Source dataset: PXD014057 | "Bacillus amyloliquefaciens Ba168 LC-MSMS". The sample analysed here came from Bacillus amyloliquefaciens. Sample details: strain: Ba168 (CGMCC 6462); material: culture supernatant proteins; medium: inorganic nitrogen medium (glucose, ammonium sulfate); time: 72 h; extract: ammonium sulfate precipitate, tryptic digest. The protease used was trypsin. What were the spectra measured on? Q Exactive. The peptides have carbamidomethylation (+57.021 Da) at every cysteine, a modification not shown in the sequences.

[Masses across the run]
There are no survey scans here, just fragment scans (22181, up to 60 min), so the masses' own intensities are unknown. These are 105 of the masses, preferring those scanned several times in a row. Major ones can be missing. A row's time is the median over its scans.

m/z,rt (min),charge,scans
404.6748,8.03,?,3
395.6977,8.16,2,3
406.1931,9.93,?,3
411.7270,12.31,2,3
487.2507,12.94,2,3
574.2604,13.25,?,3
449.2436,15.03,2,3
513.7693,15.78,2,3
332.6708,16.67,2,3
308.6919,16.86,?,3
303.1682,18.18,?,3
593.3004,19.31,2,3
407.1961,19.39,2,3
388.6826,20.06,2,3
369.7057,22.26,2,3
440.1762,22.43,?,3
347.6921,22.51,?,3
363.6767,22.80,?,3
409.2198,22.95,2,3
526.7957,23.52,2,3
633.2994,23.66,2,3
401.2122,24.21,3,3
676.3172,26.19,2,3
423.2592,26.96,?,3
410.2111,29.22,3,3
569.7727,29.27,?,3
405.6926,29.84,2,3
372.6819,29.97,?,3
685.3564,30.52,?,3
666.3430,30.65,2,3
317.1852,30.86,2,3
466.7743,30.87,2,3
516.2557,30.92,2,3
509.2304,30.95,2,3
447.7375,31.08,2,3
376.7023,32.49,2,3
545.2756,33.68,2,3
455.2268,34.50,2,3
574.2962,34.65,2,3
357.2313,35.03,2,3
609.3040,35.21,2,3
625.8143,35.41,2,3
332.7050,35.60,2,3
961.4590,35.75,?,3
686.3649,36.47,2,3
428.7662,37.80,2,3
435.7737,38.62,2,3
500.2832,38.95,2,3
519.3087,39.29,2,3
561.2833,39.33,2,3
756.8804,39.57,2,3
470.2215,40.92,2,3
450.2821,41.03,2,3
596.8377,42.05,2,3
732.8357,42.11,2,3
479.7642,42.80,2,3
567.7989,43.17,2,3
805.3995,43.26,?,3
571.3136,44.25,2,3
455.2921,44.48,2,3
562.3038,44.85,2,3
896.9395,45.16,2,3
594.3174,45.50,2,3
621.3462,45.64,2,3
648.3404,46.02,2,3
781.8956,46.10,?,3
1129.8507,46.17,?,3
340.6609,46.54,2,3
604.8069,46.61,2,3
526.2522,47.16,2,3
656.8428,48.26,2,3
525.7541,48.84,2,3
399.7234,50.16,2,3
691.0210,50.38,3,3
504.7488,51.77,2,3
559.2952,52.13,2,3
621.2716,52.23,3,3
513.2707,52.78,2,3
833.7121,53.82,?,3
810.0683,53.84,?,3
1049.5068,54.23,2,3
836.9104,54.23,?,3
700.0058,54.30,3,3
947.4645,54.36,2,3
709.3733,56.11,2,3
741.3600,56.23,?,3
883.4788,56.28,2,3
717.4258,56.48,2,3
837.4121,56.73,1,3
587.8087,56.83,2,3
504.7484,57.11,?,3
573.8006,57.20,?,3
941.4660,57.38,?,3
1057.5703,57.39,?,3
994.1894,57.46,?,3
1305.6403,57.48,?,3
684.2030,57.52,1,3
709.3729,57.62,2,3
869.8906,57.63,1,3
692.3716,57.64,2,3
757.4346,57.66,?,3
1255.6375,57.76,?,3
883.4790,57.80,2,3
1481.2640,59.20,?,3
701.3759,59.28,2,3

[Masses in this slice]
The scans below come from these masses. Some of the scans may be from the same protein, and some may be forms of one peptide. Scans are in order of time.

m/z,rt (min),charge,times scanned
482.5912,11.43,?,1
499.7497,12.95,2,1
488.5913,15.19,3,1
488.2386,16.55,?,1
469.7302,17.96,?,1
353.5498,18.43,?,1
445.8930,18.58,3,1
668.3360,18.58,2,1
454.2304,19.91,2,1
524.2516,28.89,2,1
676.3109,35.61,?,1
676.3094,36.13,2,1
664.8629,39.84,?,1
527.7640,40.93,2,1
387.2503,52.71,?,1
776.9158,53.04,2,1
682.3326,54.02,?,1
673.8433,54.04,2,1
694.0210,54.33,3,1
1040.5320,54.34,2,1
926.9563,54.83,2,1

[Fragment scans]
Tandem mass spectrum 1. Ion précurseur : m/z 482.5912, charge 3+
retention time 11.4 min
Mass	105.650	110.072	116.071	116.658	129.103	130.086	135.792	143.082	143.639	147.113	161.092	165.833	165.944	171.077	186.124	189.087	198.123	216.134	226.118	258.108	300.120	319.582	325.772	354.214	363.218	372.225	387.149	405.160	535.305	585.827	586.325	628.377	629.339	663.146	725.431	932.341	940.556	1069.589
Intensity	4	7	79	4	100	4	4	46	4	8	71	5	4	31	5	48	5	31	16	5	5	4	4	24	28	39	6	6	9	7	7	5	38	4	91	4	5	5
Fragment matches: 129.103 y1-H2O | 130.086 y1-NH3 | 147.113 y1 | 161.092 a2 | 171.077 b2-H2O | 186.124 int. GK | 189.087 b2 | 198.123 int. PQ-CO | 216.134 int. SK | 226.118 int. PQ | 258.108 b3-H2O | 354.214 y3-H2O | 363.218 y7²⁺ | 372.225 y3 | 405.160 int. STES | 535.305 y10²⁺ | 585.827 y11²⁺ | 586.325 y11²⁺ iso1 | 628.377 y6 | 629.339 y12²⁺ | 725.431 y7 | 940.556 y9 | 1069.589 y10
Likeliest peptide: STSTESKPAGKPQK (secure, 99%)

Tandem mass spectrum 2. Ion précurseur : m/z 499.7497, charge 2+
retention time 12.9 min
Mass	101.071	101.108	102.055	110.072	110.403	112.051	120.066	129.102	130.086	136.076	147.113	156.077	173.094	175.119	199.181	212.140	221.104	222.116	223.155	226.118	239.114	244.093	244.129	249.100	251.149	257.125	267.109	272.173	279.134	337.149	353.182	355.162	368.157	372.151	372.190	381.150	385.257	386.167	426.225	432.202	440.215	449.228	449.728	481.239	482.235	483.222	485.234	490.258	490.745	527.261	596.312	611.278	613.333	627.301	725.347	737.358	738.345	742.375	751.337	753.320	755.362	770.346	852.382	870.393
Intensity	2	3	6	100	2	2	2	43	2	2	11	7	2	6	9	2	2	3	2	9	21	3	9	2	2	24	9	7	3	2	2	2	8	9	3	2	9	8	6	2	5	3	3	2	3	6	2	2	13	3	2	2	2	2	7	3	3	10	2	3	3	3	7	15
Fragment matches: 101.071 immonium Q | 101.108 a1 | 102.055 y1-H2O | 110.072 immonium H | 120.066 y1 | 226.118 b2-H2O | 239.114 y2-H2O | 244.093 int. DQ | 244.129 b2 | 249.100 int. EH-H2O | 257.125 y2 | 267.109 int. EH | 355.162 b3-NH3 | 368.157 y3-H2O | 372.151 int. DQQ | 372.190 b3 | 386.167 y3 | 440.215 b7²⁺ | 481.239 y4-H2O | 482.235 b4-H2O | 483.222 b4-NH3 | 485.234 int. DQQI | 490.745 precursor-H2O²⁺ | 596.312 b5-NH3 | 613.333 b5 | 627.301 y5 | 725.347 b6-NH3 | 737.358 y6-H2O | 738.345 y6-NH3 | 742.375 b6 | 755.362 y6 | 852.382 y7-H2O | 870.393 y7
Likeliest peptide: KDQQIEHT (secure, 99%)

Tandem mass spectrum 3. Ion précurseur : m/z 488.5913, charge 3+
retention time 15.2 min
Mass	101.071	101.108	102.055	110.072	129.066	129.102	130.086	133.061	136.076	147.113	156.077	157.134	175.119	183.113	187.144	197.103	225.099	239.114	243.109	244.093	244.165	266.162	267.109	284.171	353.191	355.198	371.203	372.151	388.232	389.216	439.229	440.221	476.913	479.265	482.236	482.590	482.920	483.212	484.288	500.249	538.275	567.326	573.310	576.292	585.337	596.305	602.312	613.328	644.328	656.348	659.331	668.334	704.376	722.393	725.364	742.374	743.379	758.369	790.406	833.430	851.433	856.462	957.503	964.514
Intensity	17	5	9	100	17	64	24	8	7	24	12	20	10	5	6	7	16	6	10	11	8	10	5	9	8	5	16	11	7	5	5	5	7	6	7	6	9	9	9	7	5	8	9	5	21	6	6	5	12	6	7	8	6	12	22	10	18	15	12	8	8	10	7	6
Relative to scan 2, this peptide measures about 465.27 Da heavier. Recurring here: scan 2's b5, b6 and b7²⁺. Shifted by that mass: that scan's y1 to 585.337 (y5 here), y2 to 722.393 (y6 here), y3 to 851.433 (y7 here).
Fragment matches: 101.071 immonium Q | 101.108 a1 | 102.055 immonium E | 110.072 immonium H | 129.102 y1-H2O | 130.086 y1-NH3 | 147.113 y1 | 197.103 int. SH-CO | 225.099 int. SH | 239.114 int. HT | 244.093 int. DQ | 266.162 y2-H2O | 267.109 int. EH | 284.171 y2 | 353.191 y3-H2O | 371.203 y3 | 372.151 int. DQQ | 439.229 int. HTIS | 440.221 b7²⁺ | 482.236 b4-H2O | 482.590 precursor-H2O³⁺ | 482.920 precursor-NH3³⁺ | 484.288 y4 | 500.249 b4 | 538.275 b9-H2O²⁺ | 567.326 y5-H2O | 585.337 y5 | 596.305 b5-NH3 | 602.312 y10-NH3²⁺ | 613.328 b5 | 659.331 b11²⁺ | 668.334 y11²⁺ | 704.376 y6-H2O | 722.393 y6 | 742.374 b6 | 833.430 y7-H2O | 851.433 y7 | 964.514 y8
Likeliest peptide: KDQQIEHTISHK (secure, 99%)

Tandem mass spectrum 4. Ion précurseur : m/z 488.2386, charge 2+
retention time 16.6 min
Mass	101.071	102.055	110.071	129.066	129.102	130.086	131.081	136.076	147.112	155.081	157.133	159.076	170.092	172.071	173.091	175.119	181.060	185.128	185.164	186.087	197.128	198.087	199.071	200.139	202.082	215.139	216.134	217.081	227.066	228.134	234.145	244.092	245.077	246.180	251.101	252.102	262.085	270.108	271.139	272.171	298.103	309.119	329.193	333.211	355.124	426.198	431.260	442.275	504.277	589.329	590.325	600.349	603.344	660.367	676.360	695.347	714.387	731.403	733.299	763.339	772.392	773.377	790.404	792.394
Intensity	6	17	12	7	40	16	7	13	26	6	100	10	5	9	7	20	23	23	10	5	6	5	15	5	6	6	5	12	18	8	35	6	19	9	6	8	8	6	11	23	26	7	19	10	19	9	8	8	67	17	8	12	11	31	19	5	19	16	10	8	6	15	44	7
Fragment matches: 175.119 y1 | 198.087 b2-CH4SO | 262.085 b2 | 272.171 y2 | 329.193 y3 | 442.275 y4 | 600.349 y6 | 714.387 y7
Likeliest peptide: NM[Oxidation]NGTIGPR (probable, 90%)

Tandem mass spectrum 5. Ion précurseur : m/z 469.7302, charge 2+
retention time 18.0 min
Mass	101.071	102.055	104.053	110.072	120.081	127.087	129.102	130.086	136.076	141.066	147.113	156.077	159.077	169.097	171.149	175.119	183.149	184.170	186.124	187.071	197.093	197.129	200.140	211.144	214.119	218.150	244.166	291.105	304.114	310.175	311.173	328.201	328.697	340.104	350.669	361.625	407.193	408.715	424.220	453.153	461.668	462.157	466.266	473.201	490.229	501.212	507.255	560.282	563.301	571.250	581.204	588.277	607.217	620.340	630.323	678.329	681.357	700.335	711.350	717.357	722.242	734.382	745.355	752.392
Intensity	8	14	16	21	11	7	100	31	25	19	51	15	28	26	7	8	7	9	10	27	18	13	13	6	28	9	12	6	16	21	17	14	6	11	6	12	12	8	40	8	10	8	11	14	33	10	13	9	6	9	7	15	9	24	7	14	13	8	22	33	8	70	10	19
Fragment matches: 101.071 immonium Q | 102.055 immonium E | 120.081 immonium F | 129.102 y1-H2O | 130.086 y1-NH3 | 147.113 y1 | 159.077 a2 | 187.071 b2 | 200.140 y2-H2O | 218.150 y2 | 466.266 y4 | 473.201 b5 | 681.357 y6 | 734.382 y7-H2O | 752.392 y7
Likeliest peptide: GEASQTFAK (probable, 95%)

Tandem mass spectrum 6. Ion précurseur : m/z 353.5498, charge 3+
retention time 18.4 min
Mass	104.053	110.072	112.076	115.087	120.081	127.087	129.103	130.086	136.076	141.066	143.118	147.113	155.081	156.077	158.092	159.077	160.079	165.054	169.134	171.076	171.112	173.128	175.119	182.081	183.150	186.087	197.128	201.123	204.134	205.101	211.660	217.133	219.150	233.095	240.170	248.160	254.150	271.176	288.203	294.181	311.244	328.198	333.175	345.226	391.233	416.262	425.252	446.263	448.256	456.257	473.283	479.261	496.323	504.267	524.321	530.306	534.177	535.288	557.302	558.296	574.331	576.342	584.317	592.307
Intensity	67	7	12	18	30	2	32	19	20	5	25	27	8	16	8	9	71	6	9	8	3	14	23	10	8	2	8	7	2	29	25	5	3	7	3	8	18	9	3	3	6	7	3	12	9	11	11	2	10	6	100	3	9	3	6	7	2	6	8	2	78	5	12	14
Fragment matches: 120.081 immonium F | 129.103 b2²⁺ | 130.086 y1-NH3 | 147.113 y1 | 240.170 b2-NH3 | 294.181 y2 | 391.233 y3 | 448.256 y4 | 535.288 y5 | 592.307 y6
Likeliest peptide: KKPIGSGPFK (secure, 99%)

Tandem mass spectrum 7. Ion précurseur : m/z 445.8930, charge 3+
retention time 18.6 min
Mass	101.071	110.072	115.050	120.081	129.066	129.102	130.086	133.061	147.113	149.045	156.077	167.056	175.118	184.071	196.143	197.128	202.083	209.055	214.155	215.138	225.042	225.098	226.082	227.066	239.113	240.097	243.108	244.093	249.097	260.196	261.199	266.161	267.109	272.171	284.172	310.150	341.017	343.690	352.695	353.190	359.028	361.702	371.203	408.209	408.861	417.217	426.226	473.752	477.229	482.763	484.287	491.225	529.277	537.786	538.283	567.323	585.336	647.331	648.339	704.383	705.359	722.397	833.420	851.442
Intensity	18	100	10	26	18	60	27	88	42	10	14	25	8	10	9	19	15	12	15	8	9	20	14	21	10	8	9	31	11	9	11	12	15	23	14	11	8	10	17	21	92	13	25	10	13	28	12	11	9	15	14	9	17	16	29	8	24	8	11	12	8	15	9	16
Against scan 3, the neutral mass is about 128.09 Da lighter. The peaks in common include scan 3's y1, y2, y3, y4, y5, y6 and y7.
Fragment matches: 101.071 immonium Q | 110.072 immonium H | 129.102 y1-H2O | 130.086 y1-NH3 | 147.113 y1 | 197.128 int. TI-H2O | 215.138 int. TI | 225.098 int. SH | 226.082 b2-H2O | 227.066 b2-NH3 | 239.113 int. HT | 244.093 b2 | 249.097 int. EH-H2O | 266.161 y2-H2O | 267.109 int. EH | 284.172 y2 | 352.695 y6-H2O²⁺ | 353.190 y3-H2O | 361.702 y6²⁺ | 371.203 y3 | 417.217 y7-H2O²⁺ | 426.226 y7²⁺ | 473.752 y8-H2O²⁺ | 482.763 y8²⁺ | 484.287 y4 | 537.786 y9-H2O²⁺ | 538.283 y9-NH3²⁺ | 567.323 y5-H2O | 585.336 y5 | 704.383 y6-H2O | 705.359 y6-NH3 | 722.397 y6 | 833.420 y7-H2O | 851.442 y7
Likeliest peptide: DQQIEHTISHK (secure, 99%)

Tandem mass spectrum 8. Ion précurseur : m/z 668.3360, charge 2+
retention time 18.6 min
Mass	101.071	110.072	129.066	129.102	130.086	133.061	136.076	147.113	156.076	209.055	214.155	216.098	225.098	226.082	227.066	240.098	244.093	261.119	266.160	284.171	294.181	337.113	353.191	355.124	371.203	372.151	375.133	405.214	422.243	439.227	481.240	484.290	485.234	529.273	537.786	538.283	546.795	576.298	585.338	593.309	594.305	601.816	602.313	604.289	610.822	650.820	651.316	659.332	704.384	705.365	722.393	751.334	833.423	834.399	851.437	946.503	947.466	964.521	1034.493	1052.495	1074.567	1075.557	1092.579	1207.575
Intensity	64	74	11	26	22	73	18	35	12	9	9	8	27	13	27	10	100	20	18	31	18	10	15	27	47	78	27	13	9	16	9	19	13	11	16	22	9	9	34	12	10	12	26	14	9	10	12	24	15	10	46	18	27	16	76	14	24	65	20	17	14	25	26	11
Same neutral mass as scan 7, at another charge and at about the same time. The peaks in common include scan 7's b2, y1, y2, y3, y4, y5, y6 and y7.
Fragment matches: 101.071 immonium Q | 110.072 immonium H | 129.102 y1-H2O | 130.086 y1-NH3 | 147.113 y1 | 216.098 a2 | 225.098 int. SH | 226.082 b2-H2O | 227.066 b2-NH3 | 244.093 b2 | 266.160 y2-H2O | 284.171 y2 | 353.191 y3-H2O | 355.124 b3-NH3 | 371.203 y3 | 372.151 b3 | 439.227 int. HTIS | 481.240 int. IEHT | 484.290 y4 | 485.234 b4 | 537.786 y9-H2O²⁺ | 538.283 y9-NH3²⁺ | 546.795 y9²⁺ | 585.338 y5 | 601.816 y10-H2O²⁺ | 602.313 y10-NH3²⁺ | 610.822 y10²⁺ | 659.332 precursor-H2O²⁺ | 704.384 y6-H2O | 705.365 y6-NH3 | 722.393 y6 | 751.334 b6 | 833.423 y7-H2O | 851.437 y7 | 946.503 y8-H2O | 947.466 b8-H2O | 964.521 y8 | 1034.493 b9-H2O | 1052.495 b9 | 1074.567 y9-H2O | 1075.557 y9-NH3 | 1092.579 y9
Likeliest peptide: DQQIEHTISHK (secure, 99%)

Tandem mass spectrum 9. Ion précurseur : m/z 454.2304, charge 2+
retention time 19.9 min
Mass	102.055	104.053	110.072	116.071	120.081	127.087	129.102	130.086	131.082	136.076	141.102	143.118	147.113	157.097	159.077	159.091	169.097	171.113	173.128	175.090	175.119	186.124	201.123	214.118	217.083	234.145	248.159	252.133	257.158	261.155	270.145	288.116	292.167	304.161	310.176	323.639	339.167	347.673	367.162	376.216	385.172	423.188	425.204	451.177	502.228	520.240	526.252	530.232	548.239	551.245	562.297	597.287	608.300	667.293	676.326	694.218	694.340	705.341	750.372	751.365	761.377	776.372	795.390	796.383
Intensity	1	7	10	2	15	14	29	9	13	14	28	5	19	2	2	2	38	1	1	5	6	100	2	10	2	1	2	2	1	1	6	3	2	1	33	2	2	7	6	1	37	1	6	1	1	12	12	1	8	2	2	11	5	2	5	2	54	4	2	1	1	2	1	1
Fragment matches: 129.102 y1-H2O | 130.086 y1-NH3 | 136.076 immonium Y | 141.102 int. PA-CO | 147.113 y1 | 169.097 int. PA | 186.124 a2 | 214.118 b2 | 217.083 int. TD | 252.133 int. PAT-H2O | 270.145 int. PAT | 292.167 y2-H2O | 310.176 y2 | 347.673 y6²⁺ | 385.172 int. PATD | 425.204 y3 | 526.252 y4 | 548.239 int. PATDY | 597.287 y5 | 676.326 y6-H2O | 694.340 y6
Likeliest peptide: NVPATDYK (secure, 99%)

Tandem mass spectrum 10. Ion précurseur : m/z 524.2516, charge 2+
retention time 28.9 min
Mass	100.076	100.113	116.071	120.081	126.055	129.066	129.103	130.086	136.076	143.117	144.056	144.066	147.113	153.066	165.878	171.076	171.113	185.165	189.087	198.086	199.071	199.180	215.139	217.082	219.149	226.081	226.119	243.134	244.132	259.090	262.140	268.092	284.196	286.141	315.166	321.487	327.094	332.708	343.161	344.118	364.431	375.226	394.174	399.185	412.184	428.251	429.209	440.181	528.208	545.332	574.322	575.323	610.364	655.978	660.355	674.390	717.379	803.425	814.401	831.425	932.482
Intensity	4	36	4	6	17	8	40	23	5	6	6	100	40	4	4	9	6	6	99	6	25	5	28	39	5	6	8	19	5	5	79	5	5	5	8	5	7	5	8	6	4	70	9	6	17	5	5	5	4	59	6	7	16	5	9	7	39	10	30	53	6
Fragment matches: 129.103 y1-H2O | 130.086 y1-NH3 | 143.117 int. GI-CO | 147.113 y1 | 171.113 int. GI | 189.087 a2 | 199.071 b2-H2O | 217.082 b2 | 244.132 y2-H2O | 262.140 y2 | 284.196 int. GIL | 286.141 int. DGI | 343.161 int. GDGI | 344.118 int. NGDG | 375.226 y3 | 545.332 y5 | 660.355 y6 | 717.379 y7 | 814.401 y8-NH3 | 831.425 y8 | 932.482 y9
Likeliest peptide: DTNGDGILDK (secure, 99%)

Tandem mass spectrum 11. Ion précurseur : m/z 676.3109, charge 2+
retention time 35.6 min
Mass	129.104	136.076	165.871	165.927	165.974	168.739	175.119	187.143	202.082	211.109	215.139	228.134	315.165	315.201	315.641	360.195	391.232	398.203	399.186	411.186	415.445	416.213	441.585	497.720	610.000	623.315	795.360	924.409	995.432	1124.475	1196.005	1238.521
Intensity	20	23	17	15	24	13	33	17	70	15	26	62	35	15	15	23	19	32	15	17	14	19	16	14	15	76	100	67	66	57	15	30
Fragment matches: 136.076 immonium Y | 175.119 y1 | 211.109 b2-NH3 | 228.134 b2 | 411.186 b4-NH3 | 623.315 y5 | 795.360 y7 | 924.409 y8 | 995.432 y9 | 1124.475 y10 | 1238.521 y11
Likeliest peptide: INEAEGDYGLDR (secure, 99%)

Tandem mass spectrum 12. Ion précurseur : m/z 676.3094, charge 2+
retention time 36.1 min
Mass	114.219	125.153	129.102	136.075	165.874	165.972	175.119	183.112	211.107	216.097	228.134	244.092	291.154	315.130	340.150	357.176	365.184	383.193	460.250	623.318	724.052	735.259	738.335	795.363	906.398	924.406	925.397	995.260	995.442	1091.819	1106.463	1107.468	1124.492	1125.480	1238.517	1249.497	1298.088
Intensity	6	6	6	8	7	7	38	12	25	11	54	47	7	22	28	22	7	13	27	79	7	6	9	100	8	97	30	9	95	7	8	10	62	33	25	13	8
The same precursor as scan 11. Recurring here: scan 11's b2, y1, y5, y7, y8, y9, y10 and y11.
Fragment matches: 136.075 immonium Y | 175.119 y1 | 211.107 b2-NH3 | 216.097 int. NE-CO | 228.134 b2 | 244.092 int. NE | 315.130 int. NEA | 340.150 b3-NH3 | 357.176 b3 | 460.250 y4 | 623.318 y5 | 738.335 y6 | 795.363 y7 | 906.398 y8-H2O | 924.406 y8 | 995.442 y9 | 1106.463 y10-H2O | 1107.468 y10-NH3 | 1124.492 y10 | 1238.517 y11
Likeliest peptide: INEAEGDYGLDR (secure, 99%)

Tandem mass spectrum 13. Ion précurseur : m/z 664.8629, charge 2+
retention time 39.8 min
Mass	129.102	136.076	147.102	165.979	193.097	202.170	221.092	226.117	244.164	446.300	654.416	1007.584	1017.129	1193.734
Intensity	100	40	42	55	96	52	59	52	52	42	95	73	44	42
Fragment matches: 129.102 y1-H2O | 136.076 immonium Y | 193.097 a2 | 221.092 b2 | 226.117 int. PQ | 244.164 y2 | 654.416 y6 | 1007.584 y9
Likeliest peptide: GYTPQQPIISPK (probable, 90%)

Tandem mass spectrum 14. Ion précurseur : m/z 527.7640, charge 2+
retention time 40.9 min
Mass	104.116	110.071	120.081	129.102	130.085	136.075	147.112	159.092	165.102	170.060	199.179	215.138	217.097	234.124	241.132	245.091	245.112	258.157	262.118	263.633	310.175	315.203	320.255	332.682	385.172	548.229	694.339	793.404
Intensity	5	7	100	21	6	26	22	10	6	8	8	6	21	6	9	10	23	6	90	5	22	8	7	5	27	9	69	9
Against scan 9, the neutral mass is about 147.07 Da heavier. Shared peaks include that scan's y1, y2 and y6.
Fragment matches: 120.081 immonium F | 129.102 y1-H2O | 130.085 y1-NH3 | 136.075 immonium Y | 147.112 y1 | 234.124 a2 | 245.091 b2-NH3 | 262.118 b2 | 310.175 y2 | 385.172 int. PATD | 694.339 y6 | 793.404 y7
Likeliest peptide: FNVPATDYK (secure, 99%)

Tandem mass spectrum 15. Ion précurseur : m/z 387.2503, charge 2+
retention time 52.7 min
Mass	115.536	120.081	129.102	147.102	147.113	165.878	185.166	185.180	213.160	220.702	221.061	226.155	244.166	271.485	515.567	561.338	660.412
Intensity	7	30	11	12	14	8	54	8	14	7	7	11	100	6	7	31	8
Fragment matches: 120.081 immonium F | 129.102 y1-H2O | 147.113 y1 | 185.166 a2 | 213.160 b2 | 226.155 y2-H2O | 244.166 y2 | 561.338 y5 | 660.412 y6
Likeliest peptide: IVLGFPK (secure, 98%)

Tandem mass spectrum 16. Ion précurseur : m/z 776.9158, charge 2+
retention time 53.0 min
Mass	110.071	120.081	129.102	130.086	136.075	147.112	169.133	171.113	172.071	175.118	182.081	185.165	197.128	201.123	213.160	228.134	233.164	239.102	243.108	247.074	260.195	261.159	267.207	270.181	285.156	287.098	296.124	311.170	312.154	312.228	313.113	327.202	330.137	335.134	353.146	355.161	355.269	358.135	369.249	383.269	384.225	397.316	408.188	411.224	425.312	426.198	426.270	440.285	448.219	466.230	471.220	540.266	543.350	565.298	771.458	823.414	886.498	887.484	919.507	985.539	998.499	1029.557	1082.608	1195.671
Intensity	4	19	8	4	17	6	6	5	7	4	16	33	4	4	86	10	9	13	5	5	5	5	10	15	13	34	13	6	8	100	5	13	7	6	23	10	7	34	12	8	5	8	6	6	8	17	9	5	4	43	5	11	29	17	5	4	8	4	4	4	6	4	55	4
Fragment matches: 129.102 y1-H2O | 130.086 y1-NH3 | 147.112 y1 | 243.108 int. GNA | 260.195 y2 | 287.098 b3 | 312.154 int. PVD | 358.135 b4 | 411.224 int. PVDV | 471.220 b5 | 540.266 int. PVDVE | 543.350 y5 | 771.458 y7 | 886.498 y8 | 1082.608 y10
Likeliest peptide: DGNALPVDVEPSVIK (secure, 99%)

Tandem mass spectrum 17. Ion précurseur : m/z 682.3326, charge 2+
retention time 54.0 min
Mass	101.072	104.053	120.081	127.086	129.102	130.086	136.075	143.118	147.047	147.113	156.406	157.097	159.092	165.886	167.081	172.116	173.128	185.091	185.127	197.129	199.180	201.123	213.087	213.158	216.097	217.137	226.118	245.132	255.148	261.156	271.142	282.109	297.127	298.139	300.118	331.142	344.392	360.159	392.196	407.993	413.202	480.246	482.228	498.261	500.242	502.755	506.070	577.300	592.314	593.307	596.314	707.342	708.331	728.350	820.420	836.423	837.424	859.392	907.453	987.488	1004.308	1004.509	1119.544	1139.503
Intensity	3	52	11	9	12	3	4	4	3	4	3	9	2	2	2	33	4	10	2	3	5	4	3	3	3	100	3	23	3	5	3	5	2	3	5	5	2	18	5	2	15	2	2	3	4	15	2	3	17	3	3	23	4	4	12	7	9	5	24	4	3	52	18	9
Fragment matches: 104.053 immonium M | 129.102 y1-H2O | 130.086 y1-NH3 | 147.113 y1 | 157.097 int. PS-CO | 167.081 int. PS-H2O | 173.128 int. SI-CO | 185.091 int. PS | 201.123 int. SI | 213.087 int. DP | 217.137 a2 | 245.132 b2 | 261.156 y2 | 282.109 int. DPS-H2O | 300.118 int. DPS | 360.159 b3 | 392.196 y3 | 413.202 int. LDPS | 502.755 y9²⁺ | 592.314 y5 | 707.342 y6 | 820.420 y7 | 859.392 b8 | 907.453 y8 | 987.488 y9-NH3 | 1004.509 y9 | 1119.544 y10
Likeliest peptide: MLDPSIDSLMNK (secure, 99%)

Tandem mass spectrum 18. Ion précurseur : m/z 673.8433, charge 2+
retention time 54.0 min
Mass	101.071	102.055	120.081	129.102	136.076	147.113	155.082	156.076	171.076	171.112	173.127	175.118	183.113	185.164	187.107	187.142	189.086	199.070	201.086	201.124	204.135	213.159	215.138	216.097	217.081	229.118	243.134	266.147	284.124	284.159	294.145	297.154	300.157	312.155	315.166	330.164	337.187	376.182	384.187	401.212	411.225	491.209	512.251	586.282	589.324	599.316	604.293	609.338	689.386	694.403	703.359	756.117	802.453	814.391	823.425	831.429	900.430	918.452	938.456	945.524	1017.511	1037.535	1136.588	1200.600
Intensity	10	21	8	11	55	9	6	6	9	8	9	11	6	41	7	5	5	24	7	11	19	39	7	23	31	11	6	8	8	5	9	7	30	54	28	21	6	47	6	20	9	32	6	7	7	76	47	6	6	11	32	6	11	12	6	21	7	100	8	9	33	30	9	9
Fragment matches: 101.071 immonium Q | 102.055 a1 | 129.102 y1-H2O | 147.113 y1 | 173.127 int. SI-CO | 183.113 int. SI-H2O | 185.164 int. IV-CO | 187.107 y2-NH3 | 189.086 a2 | 199.070 b2-H2O | 201.124 int. SI | 204.135 y2 | 213.159 int. IV | 216.097 int. SQ | 217.081 b2 | 229.118 int. LD | 297.154 int. VSQ-H2O | 312.155 b3-H2O | 315.166 int. VSQ | 330.164 b3 | 376.182 y4 | 411.225 b4-H2O | 491.209 y5 | 586.282 y6-H2O | 604.293 y6 | 703.359 y7 | 814.391 y8-NH3 | 831.429 y8 | 900.430 y9-H2O | 918.452 y9 | 1017.511 y10 | 1200.600 y12-NH3
Likeliest peptide: ESIVSQVLDGDGK (secure, 99%)

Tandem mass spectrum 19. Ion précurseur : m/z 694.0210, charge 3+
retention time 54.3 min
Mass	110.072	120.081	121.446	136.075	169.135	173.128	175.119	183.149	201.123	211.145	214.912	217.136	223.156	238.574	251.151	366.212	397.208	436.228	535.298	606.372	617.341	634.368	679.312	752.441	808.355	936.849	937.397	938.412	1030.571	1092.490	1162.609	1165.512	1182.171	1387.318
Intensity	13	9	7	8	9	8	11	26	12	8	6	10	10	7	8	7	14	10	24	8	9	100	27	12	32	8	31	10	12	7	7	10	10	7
Fragment matches: 110.072 immonium H | 120.081 immonium F | 175.119 y1 | 183.149 int. PI-CO | 211.145 int. PI | 223.156 a2 | 251.151 b2 | 366.212 b7²⁺ | 397.208 int. PIAD | 436.228 y3 | 535.298 b5 | 606.372 a6 | 617.341 b6-NH3 | 634.368 b6 | 679.312 y5 | 808.355 y6 | 937.397 y7 | 1030.571 b10 | 1165.512 y9
Likeliest peptide: HILGNVPIADLEENEFNR (secure, 99%)

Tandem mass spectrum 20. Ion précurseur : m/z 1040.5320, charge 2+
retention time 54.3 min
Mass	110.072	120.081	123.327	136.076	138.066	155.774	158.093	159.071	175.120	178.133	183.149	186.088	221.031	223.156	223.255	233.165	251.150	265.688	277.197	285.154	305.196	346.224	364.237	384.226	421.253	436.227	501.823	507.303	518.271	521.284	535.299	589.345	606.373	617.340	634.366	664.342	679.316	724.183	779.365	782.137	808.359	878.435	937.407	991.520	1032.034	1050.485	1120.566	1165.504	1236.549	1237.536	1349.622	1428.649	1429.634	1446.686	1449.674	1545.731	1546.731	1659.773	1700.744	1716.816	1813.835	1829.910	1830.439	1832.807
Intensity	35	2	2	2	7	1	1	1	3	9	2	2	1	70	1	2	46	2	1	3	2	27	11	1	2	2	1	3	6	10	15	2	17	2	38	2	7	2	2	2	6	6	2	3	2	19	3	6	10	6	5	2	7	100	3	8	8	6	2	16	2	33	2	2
The same neutral mass as scan 19, in a different charge state and at about the same time. Recurring here: scan 19's b5, b6, y1, y3, y5, y6, y7 and y9.
Fragment matches: 110.072 immonium H | 120.081 immonium F | 158.093 y1-NH3 | 175.120 y1 | 223.156 a2 | 251.150 b2 | 285.154 int. LGN | 346.224 b3-H2O | 364.237 b3 | 384.226 int. LGNV | 421.253 b4 | 436.227 y3 | 507.303 a5 | 518.271 b5-NH3 | 535.299 b5 | 606.373 a6 | 617.340 b6-NH3 | 634.366 b6 | 679.316 y5 | 808.359 y6 | 937.407 y7 | 1032.034 precursor-NH3²⁺ | 1050.485 y8 | 1165.504 y9 | 1236.549 y10 | 1349.622 y11 | 1428.649 y12-H2O | 1429.634 y12-NH3 | 1446.686 y12 | 1545.731 y13 | 1546.731 y13 iso1 | 1659.773 y14 | 1716.816 y15 | 1829.910 y16
Likeliest peptide: HILGNVPIADLEENEFNR (probable, 90%)

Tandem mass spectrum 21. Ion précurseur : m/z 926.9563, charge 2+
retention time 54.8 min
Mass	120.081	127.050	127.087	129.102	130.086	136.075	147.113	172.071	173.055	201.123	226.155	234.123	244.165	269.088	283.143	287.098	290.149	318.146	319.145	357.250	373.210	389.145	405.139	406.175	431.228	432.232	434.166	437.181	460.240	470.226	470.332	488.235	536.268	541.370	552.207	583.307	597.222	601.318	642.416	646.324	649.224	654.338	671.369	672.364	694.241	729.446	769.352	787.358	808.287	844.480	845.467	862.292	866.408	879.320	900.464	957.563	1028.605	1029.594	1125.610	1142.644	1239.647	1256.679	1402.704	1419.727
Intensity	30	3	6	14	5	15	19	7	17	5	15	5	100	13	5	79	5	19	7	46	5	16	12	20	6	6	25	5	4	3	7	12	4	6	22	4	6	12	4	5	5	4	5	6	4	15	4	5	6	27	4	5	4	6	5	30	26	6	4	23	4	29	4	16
Fragment matches: 120.081 immonium F | 129.102 y1-H2O | 130.086 y1-NH3 | 136.075 immonium Y | 147.113 y1 | 172.071 int. GN | 173.055 b2 | 226.155 y2-H2O | 244.165 y2 | 269.088 b3-H2O | 287.098 b3 | 357.250 y3 | 373.210 int. STAI | 434.166 b4 | 470.332 y4 | 541.370 y5 | 597.222 b5 | 642.416 y6 | 694.241 b6-NH3 | 729.446 y7 | 808.287 b7-NH3 | 844.480 y8 | 879.320 b8-NH3 | 957.563 y9 | 1028.605 y10 | 1125.610 y11-NH3 | 1142.644 y11 | 1239.647 y12-NH3 | 1256.679 y12 | 1402.704 y13-NH3 | 1419.727 y13
Likeliest peptide: DGNFYNNALDSTAILPK (secure, 99%)

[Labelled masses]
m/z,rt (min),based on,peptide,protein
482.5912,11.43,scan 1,STSTESKPAGKPQK,Peptide-binding protein (A0AAP3YFR3)
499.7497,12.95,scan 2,KDQQIEHT,rpoZ
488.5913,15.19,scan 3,KDQQIEHTISHK,rpoZ
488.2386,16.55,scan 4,NM[Oxidation]NGTIGPR,ruvX
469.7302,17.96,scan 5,GEASQTFAK,ruvX
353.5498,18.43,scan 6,KKPIGSGPFK,Peptide-binding protein (A0AAP3YFR3)
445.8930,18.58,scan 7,DQQIEHTISHK,rpoZ
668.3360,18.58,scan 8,DQQIEHTISHK,rpoZ
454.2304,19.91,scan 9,NVPATDYK,Peptide-binding protein (A0AAP3YFR3)
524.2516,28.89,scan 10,DTNGDGILDK,Peptide-binding protein (A0AAP3YFR3)
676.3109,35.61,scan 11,INEAEGDYGLDR,ruvX
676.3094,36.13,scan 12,INEAEGDYGLDR,ruvX
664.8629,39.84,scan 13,GYTPQQPIISPK,YbbR-like domain-containing protein (A0AAP3YH29)
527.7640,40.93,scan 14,FNVPATDYK,Peptide-binding protein (A0AAP3YFR3)
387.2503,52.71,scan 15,IVLGFPK,ruvX
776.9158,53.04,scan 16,DGNALPVDVEPSVIK,YbbR-like domain-containing protein (A0AAP3YH29)
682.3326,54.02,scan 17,MLDPSIDSLMNK,rpoZ
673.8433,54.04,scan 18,ESIVSQVLDGDGK,Peptide-binding protein (A0AAP3YFR3)
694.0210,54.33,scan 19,HILGNVPIADLEENEFNR,Peptide-binding protein (A0AAP3YFR3)
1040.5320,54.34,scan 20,HILGNVPIADLEENEFNR,Peptide-binding protein (A0AAP3YFR3)
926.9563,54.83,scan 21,DGNFYNNALDSTAILPK,Peptide-binding protein (A0AAP3YFR3)

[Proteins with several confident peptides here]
- Scans 1, 6, 9, 10, 14, 18, 19, 20 and 21: 8 peptides of Peptide-binding protein (PV946_10870, A0AAP3YFR3). These scans cover residues 29-42, 167-211, 262-270, 316-328 and 368-377 of its 542 residues.
- Scans 2, 3, 7, 8 and 17: 4 peptides of DNA-directed RNA polymerase subunit omega (rpoZ, A0A0D7XVA9). These scans cover residues 1-12 and 34-45 of its 67 residues.
- Scans 4, 5, 11, 12 and 15: 4 peptides of Putative pre-16S rRNA nuclease (ruvX, A0A9Q3QG91). These scans cover residues 33-44 and 57-81 of its 138 residues.
- Scans 13 and 16: 2 peptides of YbbR-like domain-containing protein (PV946_16990, A0AAP3YH29). These scans cover residues 158-169 and 211-225 of its 479 residues.